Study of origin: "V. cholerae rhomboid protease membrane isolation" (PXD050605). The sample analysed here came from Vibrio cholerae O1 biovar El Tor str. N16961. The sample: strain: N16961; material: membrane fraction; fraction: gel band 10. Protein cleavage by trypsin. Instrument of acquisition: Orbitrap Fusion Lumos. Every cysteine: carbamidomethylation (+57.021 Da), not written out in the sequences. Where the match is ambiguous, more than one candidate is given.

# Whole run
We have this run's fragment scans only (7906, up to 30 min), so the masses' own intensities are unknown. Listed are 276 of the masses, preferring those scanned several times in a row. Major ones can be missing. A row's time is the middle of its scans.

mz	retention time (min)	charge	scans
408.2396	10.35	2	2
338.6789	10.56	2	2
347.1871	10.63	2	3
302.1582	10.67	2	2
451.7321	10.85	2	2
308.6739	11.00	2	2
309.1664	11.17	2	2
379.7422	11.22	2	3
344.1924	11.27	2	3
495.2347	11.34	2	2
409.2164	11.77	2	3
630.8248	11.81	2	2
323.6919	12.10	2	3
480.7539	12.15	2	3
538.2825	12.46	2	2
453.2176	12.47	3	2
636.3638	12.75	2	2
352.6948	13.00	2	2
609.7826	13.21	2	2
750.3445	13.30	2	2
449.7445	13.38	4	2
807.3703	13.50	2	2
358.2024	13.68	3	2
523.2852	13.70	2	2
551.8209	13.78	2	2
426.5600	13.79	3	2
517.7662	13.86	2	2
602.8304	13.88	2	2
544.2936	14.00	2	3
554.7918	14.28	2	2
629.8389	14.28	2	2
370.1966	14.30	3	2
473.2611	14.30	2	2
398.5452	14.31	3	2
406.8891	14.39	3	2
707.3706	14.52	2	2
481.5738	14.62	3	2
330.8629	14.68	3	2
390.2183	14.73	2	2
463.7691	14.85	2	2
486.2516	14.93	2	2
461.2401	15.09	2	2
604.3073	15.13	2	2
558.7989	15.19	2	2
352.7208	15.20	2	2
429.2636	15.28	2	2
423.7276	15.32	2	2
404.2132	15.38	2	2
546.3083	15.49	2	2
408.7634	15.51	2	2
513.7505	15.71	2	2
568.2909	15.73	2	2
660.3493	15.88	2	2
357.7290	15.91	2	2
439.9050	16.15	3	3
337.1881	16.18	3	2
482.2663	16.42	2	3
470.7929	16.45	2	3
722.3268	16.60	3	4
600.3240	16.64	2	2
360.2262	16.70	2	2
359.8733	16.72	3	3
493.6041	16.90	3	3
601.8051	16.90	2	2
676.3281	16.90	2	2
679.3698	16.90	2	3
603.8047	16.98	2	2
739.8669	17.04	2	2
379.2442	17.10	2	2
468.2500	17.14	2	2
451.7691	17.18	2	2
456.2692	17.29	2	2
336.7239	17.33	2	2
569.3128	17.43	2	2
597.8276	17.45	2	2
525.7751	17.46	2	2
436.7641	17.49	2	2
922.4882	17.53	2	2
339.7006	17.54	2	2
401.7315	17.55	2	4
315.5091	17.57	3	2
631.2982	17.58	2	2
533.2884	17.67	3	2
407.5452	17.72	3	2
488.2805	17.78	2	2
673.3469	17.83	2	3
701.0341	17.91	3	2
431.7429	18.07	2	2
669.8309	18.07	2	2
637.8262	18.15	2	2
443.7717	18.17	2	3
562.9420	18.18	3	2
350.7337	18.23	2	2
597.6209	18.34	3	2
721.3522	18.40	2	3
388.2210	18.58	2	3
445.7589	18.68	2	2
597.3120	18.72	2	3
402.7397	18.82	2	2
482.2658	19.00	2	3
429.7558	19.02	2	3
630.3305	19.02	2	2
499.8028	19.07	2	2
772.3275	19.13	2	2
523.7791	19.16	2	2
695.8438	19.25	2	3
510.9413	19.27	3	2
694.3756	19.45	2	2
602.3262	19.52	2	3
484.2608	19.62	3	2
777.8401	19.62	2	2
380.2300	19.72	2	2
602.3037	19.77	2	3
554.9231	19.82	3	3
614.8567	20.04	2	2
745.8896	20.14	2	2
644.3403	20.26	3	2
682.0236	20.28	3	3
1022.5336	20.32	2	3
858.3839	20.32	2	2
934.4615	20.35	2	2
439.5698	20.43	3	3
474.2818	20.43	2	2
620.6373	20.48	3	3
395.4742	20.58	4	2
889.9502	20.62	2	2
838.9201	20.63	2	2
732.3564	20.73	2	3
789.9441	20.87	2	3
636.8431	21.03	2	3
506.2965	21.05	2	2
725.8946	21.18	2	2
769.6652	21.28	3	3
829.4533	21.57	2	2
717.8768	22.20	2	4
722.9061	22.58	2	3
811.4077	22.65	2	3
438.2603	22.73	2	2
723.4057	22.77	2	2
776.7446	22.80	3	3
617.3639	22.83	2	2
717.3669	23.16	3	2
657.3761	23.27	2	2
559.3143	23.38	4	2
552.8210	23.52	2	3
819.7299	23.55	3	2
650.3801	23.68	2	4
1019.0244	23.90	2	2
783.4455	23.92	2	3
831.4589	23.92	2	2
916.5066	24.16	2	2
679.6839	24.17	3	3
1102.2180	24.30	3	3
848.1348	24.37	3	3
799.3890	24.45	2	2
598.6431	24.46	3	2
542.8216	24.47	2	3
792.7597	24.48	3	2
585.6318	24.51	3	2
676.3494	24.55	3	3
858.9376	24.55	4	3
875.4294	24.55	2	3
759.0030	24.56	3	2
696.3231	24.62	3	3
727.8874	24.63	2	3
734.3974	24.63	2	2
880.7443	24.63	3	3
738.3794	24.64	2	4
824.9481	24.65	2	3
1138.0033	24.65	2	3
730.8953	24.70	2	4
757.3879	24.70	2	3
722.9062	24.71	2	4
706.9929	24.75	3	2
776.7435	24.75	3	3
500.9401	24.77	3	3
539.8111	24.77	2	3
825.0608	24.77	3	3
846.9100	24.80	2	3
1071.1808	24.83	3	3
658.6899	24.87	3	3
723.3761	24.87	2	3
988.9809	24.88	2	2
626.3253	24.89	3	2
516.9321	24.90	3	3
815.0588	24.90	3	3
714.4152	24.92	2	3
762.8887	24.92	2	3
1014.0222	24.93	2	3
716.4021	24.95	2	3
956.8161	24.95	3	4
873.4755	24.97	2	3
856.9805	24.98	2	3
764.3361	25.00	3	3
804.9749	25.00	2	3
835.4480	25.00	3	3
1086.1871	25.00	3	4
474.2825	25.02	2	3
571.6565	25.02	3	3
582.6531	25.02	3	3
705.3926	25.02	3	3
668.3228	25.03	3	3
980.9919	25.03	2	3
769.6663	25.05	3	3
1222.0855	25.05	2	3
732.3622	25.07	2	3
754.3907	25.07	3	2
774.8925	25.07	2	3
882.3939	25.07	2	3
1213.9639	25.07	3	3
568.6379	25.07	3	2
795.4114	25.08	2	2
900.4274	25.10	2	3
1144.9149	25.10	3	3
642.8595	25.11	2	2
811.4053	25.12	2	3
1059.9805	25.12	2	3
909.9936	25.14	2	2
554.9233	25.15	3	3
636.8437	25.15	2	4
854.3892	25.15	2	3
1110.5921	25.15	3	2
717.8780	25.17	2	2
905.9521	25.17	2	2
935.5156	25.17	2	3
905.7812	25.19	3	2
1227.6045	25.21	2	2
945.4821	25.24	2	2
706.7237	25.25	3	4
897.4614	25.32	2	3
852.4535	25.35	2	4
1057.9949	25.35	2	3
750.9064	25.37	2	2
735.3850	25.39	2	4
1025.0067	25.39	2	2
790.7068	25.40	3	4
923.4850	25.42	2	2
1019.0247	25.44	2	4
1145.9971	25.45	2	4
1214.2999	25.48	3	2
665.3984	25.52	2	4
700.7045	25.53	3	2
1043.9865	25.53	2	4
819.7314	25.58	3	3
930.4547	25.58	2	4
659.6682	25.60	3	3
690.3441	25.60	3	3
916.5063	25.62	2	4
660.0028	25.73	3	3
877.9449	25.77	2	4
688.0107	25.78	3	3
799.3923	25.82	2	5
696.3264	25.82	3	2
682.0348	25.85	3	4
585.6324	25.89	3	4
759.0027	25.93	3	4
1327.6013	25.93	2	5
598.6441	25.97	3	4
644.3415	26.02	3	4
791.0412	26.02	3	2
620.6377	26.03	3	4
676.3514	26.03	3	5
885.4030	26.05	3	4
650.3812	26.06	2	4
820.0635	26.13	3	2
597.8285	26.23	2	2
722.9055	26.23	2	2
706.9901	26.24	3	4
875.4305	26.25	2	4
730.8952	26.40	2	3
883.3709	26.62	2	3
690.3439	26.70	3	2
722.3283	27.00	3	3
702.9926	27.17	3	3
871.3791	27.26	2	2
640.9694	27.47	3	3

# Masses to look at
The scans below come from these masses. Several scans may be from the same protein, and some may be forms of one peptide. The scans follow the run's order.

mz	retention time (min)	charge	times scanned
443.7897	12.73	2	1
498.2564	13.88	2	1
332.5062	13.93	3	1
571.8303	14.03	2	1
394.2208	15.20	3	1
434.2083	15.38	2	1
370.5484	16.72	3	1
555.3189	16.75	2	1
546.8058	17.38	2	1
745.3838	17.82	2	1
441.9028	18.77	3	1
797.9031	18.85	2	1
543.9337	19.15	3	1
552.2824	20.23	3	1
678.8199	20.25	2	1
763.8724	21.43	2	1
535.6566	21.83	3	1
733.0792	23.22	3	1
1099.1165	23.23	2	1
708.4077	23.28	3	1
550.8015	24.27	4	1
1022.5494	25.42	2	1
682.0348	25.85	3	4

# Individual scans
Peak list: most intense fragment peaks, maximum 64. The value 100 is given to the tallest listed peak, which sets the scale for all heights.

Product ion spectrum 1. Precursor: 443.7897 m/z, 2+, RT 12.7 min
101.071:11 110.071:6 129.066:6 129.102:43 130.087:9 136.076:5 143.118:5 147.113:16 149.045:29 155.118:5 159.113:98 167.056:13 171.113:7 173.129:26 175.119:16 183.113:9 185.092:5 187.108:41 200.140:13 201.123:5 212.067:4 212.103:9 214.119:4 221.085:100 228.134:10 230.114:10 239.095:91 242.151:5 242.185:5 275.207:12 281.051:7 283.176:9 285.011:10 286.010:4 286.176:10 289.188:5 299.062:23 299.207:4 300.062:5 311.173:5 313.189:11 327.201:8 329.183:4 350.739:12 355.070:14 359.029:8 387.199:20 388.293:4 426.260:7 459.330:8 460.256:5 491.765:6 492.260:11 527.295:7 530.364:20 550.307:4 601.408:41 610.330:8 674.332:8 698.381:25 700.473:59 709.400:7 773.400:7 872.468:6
Peptide: SVVAAAIKK
How sure: 99%
Close rivals: none in contention
Matched peaks: 129.102 -> y1-18, 130.087 -> y1-17, 147.113 -> y1, 159.113 -> a2, 187.108 -> b2, 214.119 -> internal AAA, 242.151 -> internal VAA, 275.207 -> y2, 286.176 -> b3, 313.189 -> internal VAAA, 327.201 -> internal AAAI, 350.739 -> y7(2+), 388.293 -> y3, 459.330 -> y4, 530.364 -> y5, 601.408 -> y6, 700.473 -> y7

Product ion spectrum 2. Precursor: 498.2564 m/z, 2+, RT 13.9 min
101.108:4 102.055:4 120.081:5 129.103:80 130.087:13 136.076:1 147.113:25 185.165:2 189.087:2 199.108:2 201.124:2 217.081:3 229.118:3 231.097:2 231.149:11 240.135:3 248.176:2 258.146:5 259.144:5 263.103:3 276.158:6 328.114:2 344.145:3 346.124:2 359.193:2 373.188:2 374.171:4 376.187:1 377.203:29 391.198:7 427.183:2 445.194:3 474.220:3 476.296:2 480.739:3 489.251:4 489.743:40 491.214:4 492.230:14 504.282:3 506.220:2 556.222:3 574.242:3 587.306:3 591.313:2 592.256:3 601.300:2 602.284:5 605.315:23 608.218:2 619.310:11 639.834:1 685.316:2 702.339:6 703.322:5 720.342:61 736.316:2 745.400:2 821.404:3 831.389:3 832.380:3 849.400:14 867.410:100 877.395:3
Peptide: KFDIDTEK
How sure: 99%
Close rivals: none in contention
Matched peaks: 101.108 -> a1, 102.055 -> imm. E, 120.081 -> imm. F, 129.103 -> y1-18, 130.087 -> y1-17, 147.113 -> y1, 189.087 -> internal DT-28, 201.124 -> internal DI-28, 217.081 -> internal DT, 229.118 -> internal DI, 231.097 -> internal TE, 248.176 -> a2, 258.146 -> y2-18, 259.144 -> b2-17, 263.103 -> internal FD, 276.158 -> y2, 328.114 -> internal DTE-18, 344.145 -> internal DID, 346.124 -> internal DTE, 359.193 -> y3-18, 373.188 -> b3-18, 374.171 -> b3-17, 376.187 -> internal FDI, 377.203 -> y3, 391.198 -> b3, 445.194 -> internal DIDT, 474.220 -> y4-18, 489.251 -> p-18(2+), 489.743 -> p-17(2+), 491.214 -> internal FDID, 492.230 -> y4, 504.282 -> b4, 587.306 -> y5-18, 591.313 -> a5, 601.300 -> b5-18, 602.284 -> b5-17, 605.315 -> y5, 619.310 -> b5, 821.404 -> a7, 831.389 -> b7-18, 832.380 -> b7-17, 849.400 -> b7, 867.410 -> y7

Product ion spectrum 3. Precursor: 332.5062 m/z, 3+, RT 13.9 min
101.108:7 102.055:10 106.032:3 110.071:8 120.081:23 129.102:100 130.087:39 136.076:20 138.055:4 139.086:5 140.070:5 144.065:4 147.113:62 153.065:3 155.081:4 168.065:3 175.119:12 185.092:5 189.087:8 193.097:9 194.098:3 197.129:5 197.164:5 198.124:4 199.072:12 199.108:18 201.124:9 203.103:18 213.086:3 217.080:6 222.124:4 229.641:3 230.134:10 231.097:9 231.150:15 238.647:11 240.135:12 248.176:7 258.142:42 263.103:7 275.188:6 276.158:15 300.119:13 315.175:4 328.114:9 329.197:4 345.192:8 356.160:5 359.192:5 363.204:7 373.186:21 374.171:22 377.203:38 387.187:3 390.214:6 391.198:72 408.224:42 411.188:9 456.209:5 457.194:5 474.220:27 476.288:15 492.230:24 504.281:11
The same neutral mass as scan 2, in a different charge state and at about the same time. The peaks in common include scan 2's b3, b4, y1, y2, y3 and y4.
Peptide: KFDIDTEK
How sure: 99%
Close rivals: none in contention
Matched peaks: 101.108 -> a1, 102.055 -> imm. E, 120.081 -> imm. F, 129.102 -> y1-18, 130.087 -> y1-17, 147.113 -> y1, 189.087 -> internal DT-28, 199.072 -> internal DT-18, 203.103 -> internal TE-28, 213.086 -> internal TE-18, 217.080 -> internal DT, 231.097 -> internal TE, 248.176 -> a2, 258.142 -> y2-18, 263.103 -> internal FD, 276.158 -> y2, 359.192 -> y3-18, 363.204 -> a3, 373.186 -> b3-18, 374.171 -> b3-17, 377.203 -> y3, 391.198 -> b3, 474.220 -> y4-18, 476.288 -> a4, 492.230 -> y4, 504.281 -> b4

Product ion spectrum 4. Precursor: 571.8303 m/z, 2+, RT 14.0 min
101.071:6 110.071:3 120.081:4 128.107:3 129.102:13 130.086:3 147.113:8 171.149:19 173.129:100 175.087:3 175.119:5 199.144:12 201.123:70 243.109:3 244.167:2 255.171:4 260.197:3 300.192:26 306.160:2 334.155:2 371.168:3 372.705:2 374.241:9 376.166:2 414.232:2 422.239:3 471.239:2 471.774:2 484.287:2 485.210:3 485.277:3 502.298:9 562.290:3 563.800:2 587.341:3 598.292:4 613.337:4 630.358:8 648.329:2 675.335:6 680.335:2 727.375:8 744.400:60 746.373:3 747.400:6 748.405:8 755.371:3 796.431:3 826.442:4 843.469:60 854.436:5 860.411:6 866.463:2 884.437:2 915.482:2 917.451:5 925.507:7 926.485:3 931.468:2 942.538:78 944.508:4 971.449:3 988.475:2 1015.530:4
Peptide: TVVVNQQNLK
How sure: 99%
Close rivals: none in contention
Matched peaks: 101.071 -> imm. Q, 129.102 -> y1-18, 130.086 -> y1-17, 147.113 -> y1, 171.149 -> internal VV-28, 173.129 -> a2, 199.144 -> internal VV, 201.123 -> b2, 243.109 -> internal NQ, 260.197 -> y2, 300.192 -> b3, 371.168 -> internal NQQ, 372.705 -> y6(2+), 374.241 -> y3, 422.239 -> y7(2+), 471.774 -> y8(2+), 484.287 -> y4-18, 485.210 -> internal NQQN, 485.277 -> y4-17, 502.298 -> y4, 613.337 -> y5-17, 630.358 -> y5, 727.375 -> y6-17, 744.400 -> y6, 826.442 -> y7-17, 843.469 -> y7, 925.507 -> y8-17, 942.538 -> y8

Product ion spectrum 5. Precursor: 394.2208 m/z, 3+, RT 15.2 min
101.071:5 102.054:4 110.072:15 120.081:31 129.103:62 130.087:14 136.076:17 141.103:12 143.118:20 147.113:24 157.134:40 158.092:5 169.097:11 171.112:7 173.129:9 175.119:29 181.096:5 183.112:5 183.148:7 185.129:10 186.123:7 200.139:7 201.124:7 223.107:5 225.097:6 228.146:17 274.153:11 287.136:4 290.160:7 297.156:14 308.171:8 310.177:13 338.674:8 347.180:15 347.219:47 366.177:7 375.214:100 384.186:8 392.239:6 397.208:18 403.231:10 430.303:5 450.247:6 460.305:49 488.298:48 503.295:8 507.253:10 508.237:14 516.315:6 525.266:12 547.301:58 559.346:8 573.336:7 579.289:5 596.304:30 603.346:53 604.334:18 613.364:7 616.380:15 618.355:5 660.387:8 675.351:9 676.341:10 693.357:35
Peptide: RAFIPAQSYK
How sure: 99%
Close rivals: none in contention
Matched peaks: 101.071 -> imm. Q, 120.081 -> imm. F, 129.103 -> y1-18, 130.087 -> y1-17, 136.076 -> imm. Y, 141.103 -> internal PA-28, 147.113 -> y1, 169.097 -> internal PA, 228.146 -> b2, 287.136 -> internal AQS, 297.156 -> internal PAQ, 310.177 -> y2, 347.180 -> y6(2+), 347.219 -> a3, 375.214 -> b3, 384.186 -> internal PAQS, 397.208 -> y3, 460.305 -> a4, 488.298 -> b4, 507.253 -> y4-18, 508.237 -> y4-17, 525.266 -> y4, 596.304 -> y5, 675.351 -> y6-18, 693.357 -> y6

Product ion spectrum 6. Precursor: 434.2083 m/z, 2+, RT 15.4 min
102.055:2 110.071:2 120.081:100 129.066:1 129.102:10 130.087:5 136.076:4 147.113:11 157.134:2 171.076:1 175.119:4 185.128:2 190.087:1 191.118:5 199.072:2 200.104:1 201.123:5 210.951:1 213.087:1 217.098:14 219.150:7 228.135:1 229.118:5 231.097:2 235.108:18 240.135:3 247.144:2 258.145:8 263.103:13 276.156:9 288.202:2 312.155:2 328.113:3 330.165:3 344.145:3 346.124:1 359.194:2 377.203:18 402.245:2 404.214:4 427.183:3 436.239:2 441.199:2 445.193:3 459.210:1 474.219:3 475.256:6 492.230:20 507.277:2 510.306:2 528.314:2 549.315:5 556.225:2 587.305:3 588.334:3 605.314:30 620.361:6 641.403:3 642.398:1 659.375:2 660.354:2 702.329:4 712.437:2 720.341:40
Relative to scan 3, the neutral mass is about 128.09 Da lighter. The peaks in common include that scan's y1, y2, y3 and y4. Moved by the same mass: scan 3's b3 to 263.103 (b2 here).
Peptide: FDIDTEK
How sure: 99%
Close rivals: none in contention
Matched peaks: 102.055 -> imm. E, 120.081 -> imm. F, 129.102 -> y1-18, 130.087 -> y1-17, 147.113 -> y1, 201.123 -> internal DI-28, 213.087 -> internal TE-18, 229.118 -> internal DI, 231.097 -> internal TE, 235.108 -> a2, 258.145 -> y2-18, 263.103 -> b2, 276.156 -> y2, 312.155 -> internal IDT-18, 328.113 -> internal DTE-18, 330.165 -> internal IDT, 344.145 -> internal DID, 346.124 -> internal DTE, 359.194 -> y3-18, 377.203 -> y3, 445.193 -> internal DIDT, 459.210 -> internal IDTE, 474.219 -> y4-18, 492.230 -> y4, 587.305 -> y5-18, 605.314 -> y5, 702.329 -> y6-18, 720.341 -> y6

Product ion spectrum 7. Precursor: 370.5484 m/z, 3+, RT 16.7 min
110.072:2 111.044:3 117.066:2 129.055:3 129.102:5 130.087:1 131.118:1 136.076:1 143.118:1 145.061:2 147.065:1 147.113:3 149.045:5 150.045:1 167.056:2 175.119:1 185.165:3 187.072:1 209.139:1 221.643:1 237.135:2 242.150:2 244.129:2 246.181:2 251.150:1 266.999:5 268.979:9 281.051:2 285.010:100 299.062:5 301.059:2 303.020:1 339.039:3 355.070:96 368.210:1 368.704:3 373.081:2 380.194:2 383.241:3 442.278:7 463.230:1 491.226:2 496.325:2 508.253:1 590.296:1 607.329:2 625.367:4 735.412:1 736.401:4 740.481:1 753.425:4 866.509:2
Peptide: SGVIQELHVK
How sure: 90%
Close rivals: none in contention
Matched peaks: 110.072 -> imm. H, 117.066 -> a2, 129.102 -> y1-18, 130.087 -> y1-17, 145.061 -> b2, 147.113 -> y1, 244.129 -> b3, 246.181 -> y2, 368.210 -> y6-18(2+), 368.704 -> y6-17(2+), 383.241 -> y3, 496.325 -> y4, 625.367 -> y5, 735.412 -> y6-18, 736.401 -> y6-17, 753.425 -> y6, 866.509 -> y7

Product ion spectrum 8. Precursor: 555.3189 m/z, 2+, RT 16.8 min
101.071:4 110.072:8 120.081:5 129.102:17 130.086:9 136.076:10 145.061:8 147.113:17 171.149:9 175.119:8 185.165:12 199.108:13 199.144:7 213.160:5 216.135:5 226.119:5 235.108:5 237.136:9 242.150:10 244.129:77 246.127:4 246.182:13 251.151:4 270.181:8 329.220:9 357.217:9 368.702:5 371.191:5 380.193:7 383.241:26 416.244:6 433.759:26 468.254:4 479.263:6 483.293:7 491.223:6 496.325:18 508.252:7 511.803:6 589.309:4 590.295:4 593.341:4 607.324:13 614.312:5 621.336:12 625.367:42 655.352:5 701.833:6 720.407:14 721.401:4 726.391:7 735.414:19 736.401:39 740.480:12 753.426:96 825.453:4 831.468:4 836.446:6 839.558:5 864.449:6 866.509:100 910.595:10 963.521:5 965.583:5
The same neutral mass as scan 7, in a different charge state and at about the same time. Shared peaks include scan 7's b3, y1, y2, y3, y4, y5, y6 and y7.
Peptide: SGVIQELHVK
How sure: 99%
Close rivals: none in contention
Matched peaks: 101.071 -> imm. Q, 110.072 -> imm. H, 129.102 -> y1-18, 130.086 -> y1-17, 145.061 -> b2, 147.113 -> y1, 185.165 -> internal VI-28, 213.160 -> internal VI, 216.135 -> a3, 226.119 -> b3-18, 237.136 -> internal HV, 242.150 -> internal IQ, 244.129 -> b3, 246.182 -> y2, 251.151 -> internal LH, 270.181 -> internal GVI, 329.220 -> a4, 357.217 -> b4, 368.702 -> y6-17(2+), 371.191 -> internal IQE, 380.193 -> internal ELH, 383.241 -> y3, 433.759 -> y7(2+), 479.263 -> internal ELHV, 483.293 -> y8(2+), 496.325 -> y4, 508.252 -> internal QELH, 511.803 -> y9(2+), 614.312 -> b6, 625.367 -> y5, 735.414 -> y6-18, 736.401 -> y6-17, 753.426 -> y6, 866.509 -> y7, 963.521 -> b9, 965.583 -> y8

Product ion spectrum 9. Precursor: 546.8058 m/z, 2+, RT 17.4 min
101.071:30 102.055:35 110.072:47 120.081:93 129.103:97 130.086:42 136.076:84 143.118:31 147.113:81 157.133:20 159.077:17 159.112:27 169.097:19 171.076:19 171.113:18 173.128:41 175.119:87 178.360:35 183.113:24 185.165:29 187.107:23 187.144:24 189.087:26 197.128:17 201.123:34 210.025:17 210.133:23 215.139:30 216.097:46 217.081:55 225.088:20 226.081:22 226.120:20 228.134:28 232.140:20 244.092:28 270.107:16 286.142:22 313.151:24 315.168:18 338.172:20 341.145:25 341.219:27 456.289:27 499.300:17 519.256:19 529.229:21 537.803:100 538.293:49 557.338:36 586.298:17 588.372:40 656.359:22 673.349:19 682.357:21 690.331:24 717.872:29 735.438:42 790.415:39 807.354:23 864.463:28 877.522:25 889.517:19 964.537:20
Peptide: QSAAFVSGVVK
How sure: 99%
Close rivals: none in contention
Matched peaks: 101.071 -> a1, 120.081 -> imm. F, 129.103 -> y1-18, 130.086 -> y1-17, 147.113 -> y1, 216.097 -> b2, 270.107 -> b3-17, 341.145 -> b4-17, 537.803 -> p-18(2+), 538.293 -> p-17(2+), 586.298 -> b6-18, 588.372 -> y6, 735.438 -> y7, 877.522 -> y9, 964.537 -> y10

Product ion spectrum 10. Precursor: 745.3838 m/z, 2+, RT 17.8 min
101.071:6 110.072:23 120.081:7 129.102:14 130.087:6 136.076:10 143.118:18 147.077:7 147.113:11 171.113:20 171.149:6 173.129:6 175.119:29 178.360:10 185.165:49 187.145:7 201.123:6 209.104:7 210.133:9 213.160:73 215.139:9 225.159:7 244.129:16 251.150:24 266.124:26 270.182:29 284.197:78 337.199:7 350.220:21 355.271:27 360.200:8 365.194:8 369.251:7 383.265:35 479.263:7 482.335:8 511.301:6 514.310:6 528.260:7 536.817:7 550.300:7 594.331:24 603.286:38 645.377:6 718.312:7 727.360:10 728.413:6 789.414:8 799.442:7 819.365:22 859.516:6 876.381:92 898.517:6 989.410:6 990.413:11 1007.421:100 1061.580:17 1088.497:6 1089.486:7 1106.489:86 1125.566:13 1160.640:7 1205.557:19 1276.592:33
Peptide: LVAVVMGTDNENAR selected as M+1
How sure: 90%
Close rivals: none in contention
Matched peaks: 143.118 -> internal VA-28, 171.113 -> internal VA, 175.119 -> y1, 185.165 -> a2, 213.160 -> b2, 270.182 -> internal VAV, 284.197 -> b3, 355.271 -> a4, 360.200 -> y3, 369.251 -> internal VAVV, 383.265 -> b4, 482.335 -> b5, 603.286 -> y5, 718.312 -> y6, 819.365 -> y7, 876.381 -> y8, 989.410 -> y9-18, 990.413 -> y9-18 13C, 1007.421 -> y9, 1106.489 -> y10, 1205.557 -> y11, 1276.592 -> y12

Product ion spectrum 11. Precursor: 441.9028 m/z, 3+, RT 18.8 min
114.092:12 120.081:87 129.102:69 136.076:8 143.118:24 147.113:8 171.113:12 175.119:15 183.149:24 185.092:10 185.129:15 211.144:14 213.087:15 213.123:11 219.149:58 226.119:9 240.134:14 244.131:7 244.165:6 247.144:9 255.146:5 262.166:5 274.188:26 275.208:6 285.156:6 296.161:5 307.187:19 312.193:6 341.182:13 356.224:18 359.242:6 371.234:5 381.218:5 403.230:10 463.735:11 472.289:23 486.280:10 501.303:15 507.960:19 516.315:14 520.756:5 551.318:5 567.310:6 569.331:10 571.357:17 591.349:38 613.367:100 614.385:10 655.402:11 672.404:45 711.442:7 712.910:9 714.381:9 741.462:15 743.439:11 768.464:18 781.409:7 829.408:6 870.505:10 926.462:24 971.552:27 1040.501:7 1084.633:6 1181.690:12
Peptide: LGINPDFYEKK
How sure: 99%
Close rivals: none in contention
Matched peaks: 120.081 -> imm. F, 129.102 -> y1-18, 136.076 -> imm. Y, 143.118 -> a2, 147.113 -> y1, 171.113 -> b2, 275.208 -> y2, 285.156 -> internal GIN, 463.735 -> y7(2+), 520.756 -> y8(2+), 567.310 -> y4, 714.381 -> y5, 829.408 -> y6, 926.462 -> y7, 1040.501 -> y8

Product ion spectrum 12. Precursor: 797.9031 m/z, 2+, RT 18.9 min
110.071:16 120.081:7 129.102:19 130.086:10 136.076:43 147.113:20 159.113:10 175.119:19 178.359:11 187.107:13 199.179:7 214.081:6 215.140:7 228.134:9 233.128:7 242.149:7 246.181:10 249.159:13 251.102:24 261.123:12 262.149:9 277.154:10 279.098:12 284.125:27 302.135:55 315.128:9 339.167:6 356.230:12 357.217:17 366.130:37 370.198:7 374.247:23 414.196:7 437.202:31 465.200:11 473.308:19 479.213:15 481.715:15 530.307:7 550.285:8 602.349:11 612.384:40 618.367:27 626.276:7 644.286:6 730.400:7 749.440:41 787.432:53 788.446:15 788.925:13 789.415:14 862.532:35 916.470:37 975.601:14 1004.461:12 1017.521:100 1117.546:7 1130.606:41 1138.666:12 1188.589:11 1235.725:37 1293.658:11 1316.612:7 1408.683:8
Peptide: VSDYLTEGQEVQVK
How sure: 99%
Close rivals: none in contention
Matched peaks: 129.102 -> y1-18, 130.086 -> y1-17, 136.076 -> imm. Y, 147.113 -> y1, 159.113 -> a2, 187.107 -> b2, 215.140 -> internal LT, 228.134 -> internal VQ, 246.181 -> y2, 249.159 -> internal YL-28, 251.102 -> internal DY-28, 277.154 -> internal YL, 279.098 -> internal DY, 284.125 -> b3-18, 302.135 -> b3, 315.128 -> internal EGQ, 356.230 -> y3-18, 357.217 -> y3-17, 366.130 -> internal SDY, 414.196 -> internal GQEV, 437.202 -> a4, 465.200 -> b4, 473.308 -> y4, 479.213 -> internal SDYL, 602.349 -> y5, 730.400 -> y6, 787.432 -> y7, 916.470 -> y8, 1017.521 -> y9, 1130.606 -> y10, 1293.658 -> y11, 1408.683 -> y12
Likely co-fragmented peptide: HYNPNHAQIQALTEEDIQNR, 3+, precursor 797.72. Ions: 175.119 -> y1, 530.307 -> y4, 1004.461 -> y8, 1117.546 -> y9, 1188.589 -> y10

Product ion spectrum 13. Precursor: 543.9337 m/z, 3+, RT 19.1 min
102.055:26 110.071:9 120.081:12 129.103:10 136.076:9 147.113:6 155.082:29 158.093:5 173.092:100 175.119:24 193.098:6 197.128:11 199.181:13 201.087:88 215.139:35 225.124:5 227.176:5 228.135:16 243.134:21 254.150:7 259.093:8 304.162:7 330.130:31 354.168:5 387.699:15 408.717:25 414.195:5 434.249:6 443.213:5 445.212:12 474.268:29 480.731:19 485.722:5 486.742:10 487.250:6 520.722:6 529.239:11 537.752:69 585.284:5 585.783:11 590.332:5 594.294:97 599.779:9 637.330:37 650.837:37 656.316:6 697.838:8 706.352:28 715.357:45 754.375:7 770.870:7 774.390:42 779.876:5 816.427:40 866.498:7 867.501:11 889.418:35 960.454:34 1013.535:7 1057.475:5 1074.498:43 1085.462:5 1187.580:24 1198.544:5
Peptide: AEEILNADHYGLER
How sure: 99%
Close rivals: none in contention
Matched peaks: 102.055 -> imm. E, 110.071 -> imm. H, 136.076 -> imm. Y, 158.093 -> y1-17, 173.092 -> a2, 175.119 -> y1, 199.181 -> internal IL-28, 201.087 -> b2, 215.139 -> internal EI-28, 225.124 -> internal EI-18, 227.176 -> internal IL, 228.135 -> internal LN, 243.134 -> internal EI, 259.093 -> internal EE, 304.162 -> y2, 330.130 -> b3, 387.699 -> y6(2+), 443.213 -> b4, 445.212 -> y7(2+), 474.268 -> y4, 480.731 -> y8(2+), 529.239 -> y9-17(2+), 537.752 -> y9(2+), 585.284 -> y10-18(2+), 585.783 -> y10-17(2+), 594.294 -> y10(2+), 637.330 -> y5, 650.837 -> y11(2+), 706.352 -> y12-18(2+), 715.357 -> y12(2+), 770.870 -> y13-18(2+), 774.390 -> y6, 779.876 -> y13(2+), 889.418 -> y7, 960.454 -> y8, 1057.475 -> y9-17, 1074.498 -> y9, 1187.580 -> y10

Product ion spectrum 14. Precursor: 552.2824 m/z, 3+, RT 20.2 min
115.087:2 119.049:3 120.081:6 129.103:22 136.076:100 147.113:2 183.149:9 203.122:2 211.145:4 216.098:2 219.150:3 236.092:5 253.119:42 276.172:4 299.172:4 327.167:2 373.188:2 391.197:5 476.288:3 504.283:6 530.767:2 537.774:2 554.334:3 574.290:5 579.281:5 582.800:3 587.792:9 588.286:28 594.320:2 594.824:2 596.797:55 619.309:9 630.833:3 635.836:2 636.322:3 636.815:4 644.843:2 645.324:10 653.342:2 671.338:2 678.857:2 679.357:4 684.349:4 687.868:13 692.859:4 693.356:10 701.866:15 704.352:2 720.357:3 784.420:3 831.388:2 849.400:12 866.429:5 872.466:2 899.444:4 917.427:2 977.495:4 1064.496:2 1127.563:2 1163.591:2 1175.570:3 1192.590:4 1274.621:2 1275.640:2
Compared with scan 2, the neutral mass is about 659.33 Da heavier. Shared peaks include scan 2's b3, b4, b5 and b7.
Peptide: KFDIDTEKTNPLYA
How sure: 99%
Close rivals: none in contention
Matched peaks: 120.081 -> imm. F, 136.076 -> imm. Y, 183.149 -> internal PL-28, 211.145 -> internal PL, 216.098 -> internal TN, 253.119 -> y2, 276.172 -> b2, 373.188 -> b3-18, 391.197 -> b3, 476.288 -> a4, 504.283 -> b4, 530.767 -> b9-18(2+), 587.792 -> b10-18(2+), 588.286 -> b10-17(2+), 596.797 -> b10(2+), 619.309 -> b5, 636.322 -> b11-18(2+), 636.815 -> b11-17(2+), 645.324 -> b11(2+), 692.859 -> b12-18(2+), 693.356 -> b12-17(2+), 701.866 -> b12(2+), 720.357 -> b6, 831.388 -> b7-18, 849.400 -> b7, 977.495 -> b8, 1175.570 -> b10-17, 1192.590 -> b10

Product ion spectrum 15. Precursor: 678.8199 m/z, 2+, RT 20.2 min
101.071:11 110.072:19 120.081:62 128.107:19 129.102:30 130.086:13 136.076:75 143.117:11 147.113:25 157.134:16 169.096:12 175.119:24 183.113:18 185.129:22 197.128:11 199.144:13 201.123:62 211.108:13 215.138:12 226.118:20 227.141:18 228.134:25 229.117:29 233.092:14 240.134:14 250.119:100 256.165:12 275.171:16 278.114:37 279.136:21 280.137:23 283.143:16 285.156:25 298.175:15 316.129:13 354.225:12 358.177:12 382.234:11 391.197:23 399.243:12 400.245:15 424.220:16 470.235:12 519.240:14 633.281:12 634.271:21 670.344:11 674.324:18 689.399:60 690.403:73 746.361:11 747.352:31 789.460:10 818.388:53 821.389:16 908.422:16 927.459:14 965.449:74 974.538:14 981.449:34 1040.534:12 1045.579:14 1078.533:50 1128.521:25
Peptide: EVFYALDDQEK
How sure: 99%
Close rivals: none in contention
Matched peaks: 101.071 -> imm. Q, 120.081 -> imm. F, 129.102 -> y1-18, 130.086 -> y1-17, 136.076 -> imm. Y, 147.113 -> y1, 201.123 -> a2, 211.108 -> b2-18, 229.117 -> b2, 358.177 -> b3-18, 519.240 -> y4, 634.271 -> y5, 747.352 -> y6, 818.388 -> y7, 981.449 -> y8, 1128.521 -> y9

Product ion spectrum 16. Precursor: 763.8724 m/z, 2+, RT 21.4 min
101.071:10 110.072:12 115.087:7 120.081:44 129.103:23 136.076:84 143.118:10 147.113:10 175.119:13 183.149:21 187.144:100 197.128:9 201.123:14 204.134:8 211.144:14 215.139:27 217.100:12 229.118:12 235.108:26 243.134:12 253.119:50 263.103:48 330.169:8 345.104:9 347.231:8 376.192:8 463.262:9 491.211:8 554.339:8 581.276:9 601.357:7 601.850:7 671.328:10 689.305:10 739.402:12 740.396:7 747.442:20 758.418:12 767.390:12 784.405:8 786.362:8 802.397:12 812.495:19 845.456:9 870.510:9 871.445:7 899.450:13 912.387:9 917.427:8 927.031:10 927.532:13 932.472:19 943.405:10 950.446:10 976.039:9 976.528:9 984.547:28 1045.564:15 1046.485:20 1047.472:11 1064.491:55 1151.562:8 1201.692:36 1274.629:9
Relative to scan 14, the neutral mass is about 128.10 Da lighter. Recurring here: scan 14's y2. Shifted by that mass, divided by the ion's charge: scan 14's b3 to 263.103 (b2 here), b5 to 491.211 (b4 here), b10 to 1064.491 (b9 here), b11(2+) to 581.276 (b10(2+) here).
Peptide: FDIDTEKTNPLYA
How sure: 99%
Close rivals: none in contention
Matched peaks: 120.081 -> imm. F, 136.076 -> imm. Y, 235.108 -> a2, 253.119 -> y2, 263.103 -> b2, 330.169 -> internal IDT, 491.211 -> b4, 581.276 -> b10(2+), 950.446 -> b8, 1046.485 -> b9-18, 1047.472 -> b9-17, 1064.491 -> b9, 1151.562 -> y10, 1274.629 -> b11

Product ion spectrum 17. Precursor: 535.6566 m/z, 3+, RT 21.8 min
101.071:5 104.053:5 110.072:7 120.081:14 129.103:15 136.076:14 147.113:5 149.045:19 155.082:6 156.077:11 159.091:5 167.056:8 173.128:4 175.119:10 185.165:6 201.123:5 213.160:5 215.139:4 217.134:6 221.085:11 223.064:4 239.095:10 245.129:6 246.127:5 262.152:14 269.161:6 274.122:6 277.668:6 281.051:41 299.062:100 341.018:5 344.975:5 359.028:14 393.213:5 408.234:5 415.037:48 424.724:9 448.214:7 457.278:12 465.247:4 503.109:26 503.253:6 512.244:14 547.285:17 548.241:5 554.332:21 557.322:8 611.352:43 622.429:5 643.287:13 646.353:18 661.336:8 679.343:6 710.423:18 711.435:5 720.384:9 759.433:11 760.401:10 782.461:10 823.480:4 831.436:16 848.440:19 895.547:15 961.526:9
Peptide: LKGPILCLVGPPGVGK
How sure: 90%
Close rivals: none in contention
Matched peaks: 129.103 -> y1-18, 147.113 -> y1, 277.668 -> y6(2+), 457.278 -> y5, 554.332 -> y6, 611.352 -> y7, 622.429 -> b6, 710.423 -> y8, 782.461 -> b7, 895.547 -> b8

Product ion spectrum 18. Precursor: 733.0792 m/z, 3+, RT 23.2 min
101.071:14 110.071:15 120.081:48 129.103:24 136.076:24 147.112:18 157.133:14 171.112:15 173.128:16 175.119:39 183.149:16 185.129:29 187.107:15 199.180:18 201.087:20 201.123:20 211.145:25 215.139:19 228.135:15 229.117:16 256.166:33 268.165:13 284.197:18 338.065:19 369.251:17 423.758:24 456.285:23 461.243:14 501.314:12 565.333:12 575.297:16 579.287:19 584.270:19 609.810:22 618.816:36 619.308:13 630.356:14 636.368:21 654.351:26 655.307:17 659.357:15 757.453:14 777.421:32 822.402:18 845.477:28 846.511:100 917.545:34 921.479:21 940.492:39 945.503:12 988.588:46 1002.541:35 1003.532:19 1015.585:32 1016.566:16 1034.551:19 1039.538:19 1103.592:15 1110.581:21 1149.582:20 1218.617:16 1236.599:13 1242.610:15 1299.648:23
Peptide: LAVATPTQGAEAVAAPLAGTIFK
How sure: 99%
Close rivals: none in contention
Matched peaks: 101.071 -> imm. Q, 120.081 -> imm. F, 129.103 -> y1-18, 147.112 -> y1, 157.133 -> a2, 185.129 -> b2, 284.197 -> b3, 423.758 -> y8(2+), 456.285 -> b5, 565.333 -> y5, 584.270 -> internal PTQGAE, 636.368 -> y6, 846.511 -> y8, 917.545 -> y9, 988.588 -> y10, 1039.538 -> b11, 1110.581 -> b12
Likely co-fragmented peptide: AALIISPSFGSSQYFEQVVR, 3+, precursor 733.72. Ions: 175.119 -> y1, 256.166 -> b3, 369.251 -> b4, 501.314 -> y4, 630.356 -> y5, 777.421 -> y6, 940.492 -> y7, 1242.610 -> y10

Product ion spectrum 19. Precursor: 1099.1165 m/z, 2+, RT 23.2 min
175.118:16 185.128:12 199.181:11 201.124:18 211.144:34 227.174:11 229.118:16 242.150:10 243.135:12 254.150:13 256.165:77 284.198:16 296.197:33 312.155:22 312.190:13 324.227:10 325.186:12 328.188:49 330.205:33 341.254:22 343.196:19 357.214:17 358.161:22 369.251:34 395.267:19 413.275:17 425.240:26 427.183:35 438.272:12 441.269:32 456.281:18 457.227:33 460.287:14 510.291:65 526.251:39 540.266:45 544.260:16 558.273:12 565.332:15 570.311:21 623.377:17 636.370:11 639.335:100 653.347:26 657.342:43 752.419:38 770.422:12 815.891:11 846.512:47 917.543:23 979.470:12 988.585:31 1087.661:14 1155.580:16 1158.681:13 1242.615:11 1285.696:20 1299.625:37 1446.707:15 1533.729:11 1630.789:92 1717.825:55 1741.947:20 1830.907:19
The same neutral mass as scan 18, in a different charge state and at about the same time. The peaks in common include that scan's b2, b3, b5, y5, y6, y8, y9 and y10.
Peptide: LAVATPTQGAEAVAAPLAGTIFK
How sure: 90%
Close rivals: none in contention
Matched peaks: 185.128 -> b2, 284.198 -> b3, 438.272 -> b5-18, 456.281 -> b5, 565.332 -> y5, 636.370 -> y6, 846.512 -> y8, 917.543 -> y9, 988.585 -> y10, 1087.661 -> y11, 1158.681 -> y12, 1741.947 -> y18
Likely co-fragmented peptide: AALIISPSFGSSQYFEQVVR, 2+, precursor 1100.08. Ions: 175.118 -> y1, 256.165 -> b3, 369.251 -> b4, 1155.580 -> y9, 1242.615 -> y10, 1299.625 -> y11, 1446.707 -> y12, 1533.729 -> y13, 1630.789 -> y14, 1717.825 -> y15, 1830.907 -> y16

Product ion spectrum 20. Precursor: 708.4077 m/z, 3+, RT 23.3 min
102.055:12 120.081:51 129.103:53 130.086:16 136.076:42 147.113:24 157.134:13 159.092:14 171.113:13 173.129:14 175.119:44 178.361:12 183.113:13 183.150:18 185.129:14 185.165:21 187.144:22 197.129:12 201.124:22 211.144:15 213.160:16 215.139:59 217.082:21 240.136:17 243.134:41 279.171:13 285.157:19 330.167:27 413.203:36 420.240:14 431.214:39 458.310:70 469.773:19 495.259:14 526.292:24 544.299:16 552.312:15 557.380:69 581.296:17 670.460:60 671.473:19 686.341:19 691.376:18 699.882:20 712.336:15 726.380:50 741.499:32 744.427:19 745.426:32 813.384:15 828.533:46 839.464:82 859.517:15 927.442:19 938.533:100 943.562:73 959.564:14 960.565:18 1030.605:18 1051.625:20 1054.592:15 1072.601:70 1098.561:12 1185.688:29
Peptide: NGLKPSEIVIEDSAIVGIIR
How sure: 99%
Close rivals: none in contention
Matched peaks: 102.055 -> imm. E, 157.134 -> internal AI-28, 171.113 -> internal GL, 175.119 -> y1, 185.129 -> internal AI, 185.165 -> internal IV-28, 213.160 -> internal IV, 215.139 -> internal EI-28, 217.082 -> internal SE, 243.134 -> internal EI, 285.157 -> b3, 330.167 -> internal SEI, 420.240 -> b8(2+), 458.310 -> y4, 469.773 -> b9(2+), 526.292 -> internal PSEIV, 557.380 -> y5, 670.460 -> y6, 726.380 -> b7, 741.499 -> y7, 828.533 -> y8, 839.464 -> b8, 938.533 -> b9, 943.562 -> y9, 1051.625 -> b10, 1054.592 -> y10-18, 1072.601 -> y10, 1185.688 -> y11

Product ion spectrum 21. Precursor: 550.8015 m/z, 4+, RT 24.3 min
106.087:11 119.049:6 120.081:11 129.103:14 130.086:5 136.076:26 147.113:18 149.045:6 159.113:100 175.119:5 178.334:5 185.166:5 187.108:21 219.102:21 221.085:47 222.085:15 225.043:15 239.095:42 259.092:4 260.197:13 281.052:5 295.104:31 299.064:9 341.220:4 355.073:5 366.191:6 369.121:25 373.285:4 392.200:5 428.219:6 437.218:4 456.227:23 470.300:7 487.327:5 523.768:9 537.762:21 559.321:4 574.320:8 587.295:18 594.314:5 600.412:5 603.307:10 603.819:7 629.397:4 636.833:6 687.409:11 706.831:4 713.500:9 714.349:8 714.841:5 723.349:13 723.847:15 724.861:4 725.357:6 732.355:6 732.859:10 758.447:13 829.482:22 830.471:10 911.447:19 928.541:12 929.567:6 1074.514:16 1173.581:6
Peptide: RHFEVNAGYVVVAALNELAK
How sure: 98%
Close rivals: none in contention
Matched peaks: 120.081 -> imm. F, 129.103 -> y1-18, 130.086 -> y1-17, 136.076 -> imm. Y, 147.113 -> y1, 341.220 -> internal VVAA, 392.200 -> b6(2+), 456.227 -> b8(2+), 537.762 -> b9(2+), 574.320 -> y5, 587.295 -> b10(2+), 636.833 -> b11(2+), 687.409 -> y6, 758.447 -> y7, 829.482 -> y8, 911.447 -> b8, 928.541 -> y9, 1074.514 -> b9, 1173.581 -> b10

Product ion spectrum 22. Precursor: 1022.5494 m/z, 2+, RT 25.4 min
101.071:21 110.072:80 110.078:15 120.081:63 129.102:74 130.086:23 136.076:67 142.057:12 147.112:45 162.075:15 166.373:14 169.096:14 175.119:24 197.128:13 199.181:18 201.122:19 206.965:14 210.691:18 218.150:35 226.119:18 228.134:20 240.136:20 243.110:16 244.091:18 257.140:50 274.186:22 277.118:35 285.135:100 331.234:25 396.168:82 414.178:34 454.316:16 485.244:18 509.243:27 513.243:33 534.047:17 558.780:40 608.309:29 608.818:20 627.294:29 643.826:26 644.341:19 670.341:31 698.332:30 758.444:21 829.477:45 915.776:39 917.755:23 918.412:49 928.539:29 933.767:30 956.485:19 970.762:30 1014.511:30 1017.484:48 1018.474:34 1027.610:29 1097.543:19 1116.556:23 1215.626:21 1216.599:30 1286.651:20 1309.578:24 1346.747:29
Compared with scan 21, this peptide measures about 156.09 Da lighter. The peaks in common include scan 21's y1, y7, y8 and y9. Shifted by that mass, divided by the ion's charge: that scan's b9 to 918.412 (b8 here), b10 to 1017.484 (b9 here), b10(2+) to 509.243 (b9(2+) here), b11(2+) to 558.780 (b10(2+) here).
Peptide: HFEVNAGYVVVAALNELAK
How sure: 99%
Close rivals: none in contention
Matched peaks: 110.072 -> imm. H, 120.081 -> imm. F, 129.102 -> y1-18, 130.086 -> y1-17, 136.076 -> imm. Y, 147.112 -> y1, 201.122 -> y2-17, 218.150 -> y2, 228.134 -> internal LN, 243.110 -> internal NAG, 244.091 -> internal NE, 257.140 -> a2, 277.118 -> internal FE, 285.135 -> b2, 331.234 -> y3, 396.168 -> b3-18, 414.178 -> b3, 509.243 -> b9(2+), 513.243 -> b4, 558.780 -> b10(2+), 608.309 -> b11(2+), 627.294 -> b5, 643.826 -> b12(2+), 670.341 -> b13-18(2+), 698.332 -> b6, 758.444 -> y7, 829.477 -> y8, 918.412 -> b8, 928.539 -> y9, 1017.484 -> b9, 1027.610 -> y10, 1116.556 -> b10, 1215.626 -> b11, 1286.651 -> b12, 1346.747 -> y13

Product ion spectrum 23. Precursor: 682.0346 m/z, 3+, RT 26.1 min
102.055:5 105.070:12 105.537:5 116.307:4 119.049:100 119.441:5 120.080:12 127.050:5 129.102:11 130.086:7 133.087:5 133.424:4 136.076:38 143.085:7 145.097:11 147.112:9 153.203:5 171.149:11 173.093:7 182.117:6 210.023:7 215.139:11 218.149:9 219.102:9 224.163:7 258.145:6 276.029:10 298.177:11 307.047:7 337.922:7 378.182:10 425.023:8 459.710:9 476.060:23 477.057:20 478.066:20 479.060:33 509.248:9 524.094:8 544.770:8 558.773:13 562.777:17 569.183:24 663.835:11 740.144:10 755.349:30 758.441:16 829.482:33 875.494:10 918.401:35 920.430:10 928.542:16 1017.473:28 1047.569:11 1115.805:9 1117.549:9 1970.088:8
Same neutral mass as scan 22, at another charge. The peaks in common include scan 22's b9, b9(2+), b10(2+), y1, y2, y7, y8 and y9.
Peptide: HFEVNAGYVVVAALNELAK
How sure: 90%
Close rivals: none in contention
Matched peaks: 102.055 -> imm. E, 120.080 -> imm. F, 129.102 -> y1-18, 130.086 -> y1-17, 136.076 -> imm. Y, 147.112 -> y1, 218.149 -> y2, 378.182 -> b7(2+), 459.710 -> b8(2+), 509.248 -> b9(2+), 558.773 -> b10(2+), 755.349 -> b7, 758.441 -> y7, 829.482 -> y8, 918.401 -> b8, 928.542 -> y9, 1017.473 -> b9

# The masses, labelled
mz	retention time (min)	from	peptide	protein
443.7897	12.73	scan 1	SVVAAAIKK	Pyruvate dehydrogenase E1 component (Q9KPF4)
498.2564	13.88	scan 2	KFDIDTEK	Pyruvate dehydrogenase E1 component (Q9KPF4)
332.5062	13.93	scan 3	KFDIDTEK	Pyruvate dehydrogenase E1 component (Q9KPF4)
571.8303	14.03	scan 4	TVVVNQQNLK	lon
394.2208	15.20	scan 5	RAFIPAQSYK	Pyruvate dehydrogenase E1 component (Q9KPF4)
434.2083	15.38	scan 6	FDIDTEK	Pyruvate dehydrogenase E1 component (Q9KPF4)
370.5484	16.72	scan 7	SGVIQELHVK	Oxaloacetate decarboxylase, alpha subunit (Q9KUH1)
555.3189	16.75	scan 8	SGVIQELHVK	Oxaloacetate decarboxylase, alpha subunit (Q9KUH1)
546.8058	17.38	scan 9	QSAAFVSGVVK	parE
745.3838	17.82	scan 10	LVAVVMGTDNENAR selected as M+1	serine-type D-Ala-D-Ala carboxypeptidase (A0A543ZPY0)
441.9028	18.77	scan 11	LGINPDFYEKK	lon
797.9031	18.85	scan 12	VSDYLTEGQEVQVK	pnp
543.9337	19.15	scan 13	AEEILNADHYGLER	lon
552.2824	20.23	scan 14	KFDIDTEKTNPLYA	Pyruvate dehydrogenase E1 component (Q9KPF4)
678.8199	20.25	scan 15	EVFYALDDQEK	parE
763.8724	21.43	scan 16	FDIDTEKTNPLYA	Pyruvate dehydrogenase E1 component (Q9KPF4)
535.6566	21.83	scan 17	LKGPILCLVGPPGVGK	lon
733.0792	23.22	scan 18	LAVATPTQGAEAVAAPLAGTIFK	Oxaloacetate decarboxylase, alpha subunit (Q9KUH1)
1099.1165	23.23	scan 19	LAVATPTQGAEAVAAPLAGTIFK	Oxaloacetate decarboxylase, alpha subunit (Q9KUH1)
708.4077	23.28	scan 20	NGLKPSEIVIEDSAIVGIIR	lon
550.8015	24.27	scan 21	RHFEVNAGYVVVAALNELAK	Pyruvate dehydrogenase E1 component (Q9KPF4)
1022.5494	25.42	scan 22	HFEVNAGYVVVAALNELAK	Pyruvate dehydrogenase E1 component (Q9KPF4)
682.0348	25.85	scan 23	HFEVNAGYVVVAALNELAK	Pyruvate dehydrogenase E1 component (Q9KPF4)

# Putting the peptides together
- Scans 1, 2, 3, 5, 6, 14, 16, 21, 22 and 23: 8 peptides of Pyruvate dehydrogenase E1 component (VC_2414, Q9KPF4). These scans cover residues 812-821, 839-858 and 865-886 of its 886 residues.
- Scans 4, 11, 13, 17 and 20: 5 peptides of Lon protease (lon, Q9KQS8). These scans cover residues 315-328, 346-361, 513-532, 566-575 and 651-661 of its 786 residues.
- Scans 7, 8, 18 and 19: 2 peptides of Oxaloacetate decarboxylase, alpha subunit (VC_0550, Q9KUH1). These scans cover residues 519-541 and 573-582 of its 597 residues.
- Scans 9 and 15: 2 peptides of DNA topoisomerase 4 subunit B (parE, Q9KPD9). These scans cover residues 341-351 and 534-544 of its 626 residues.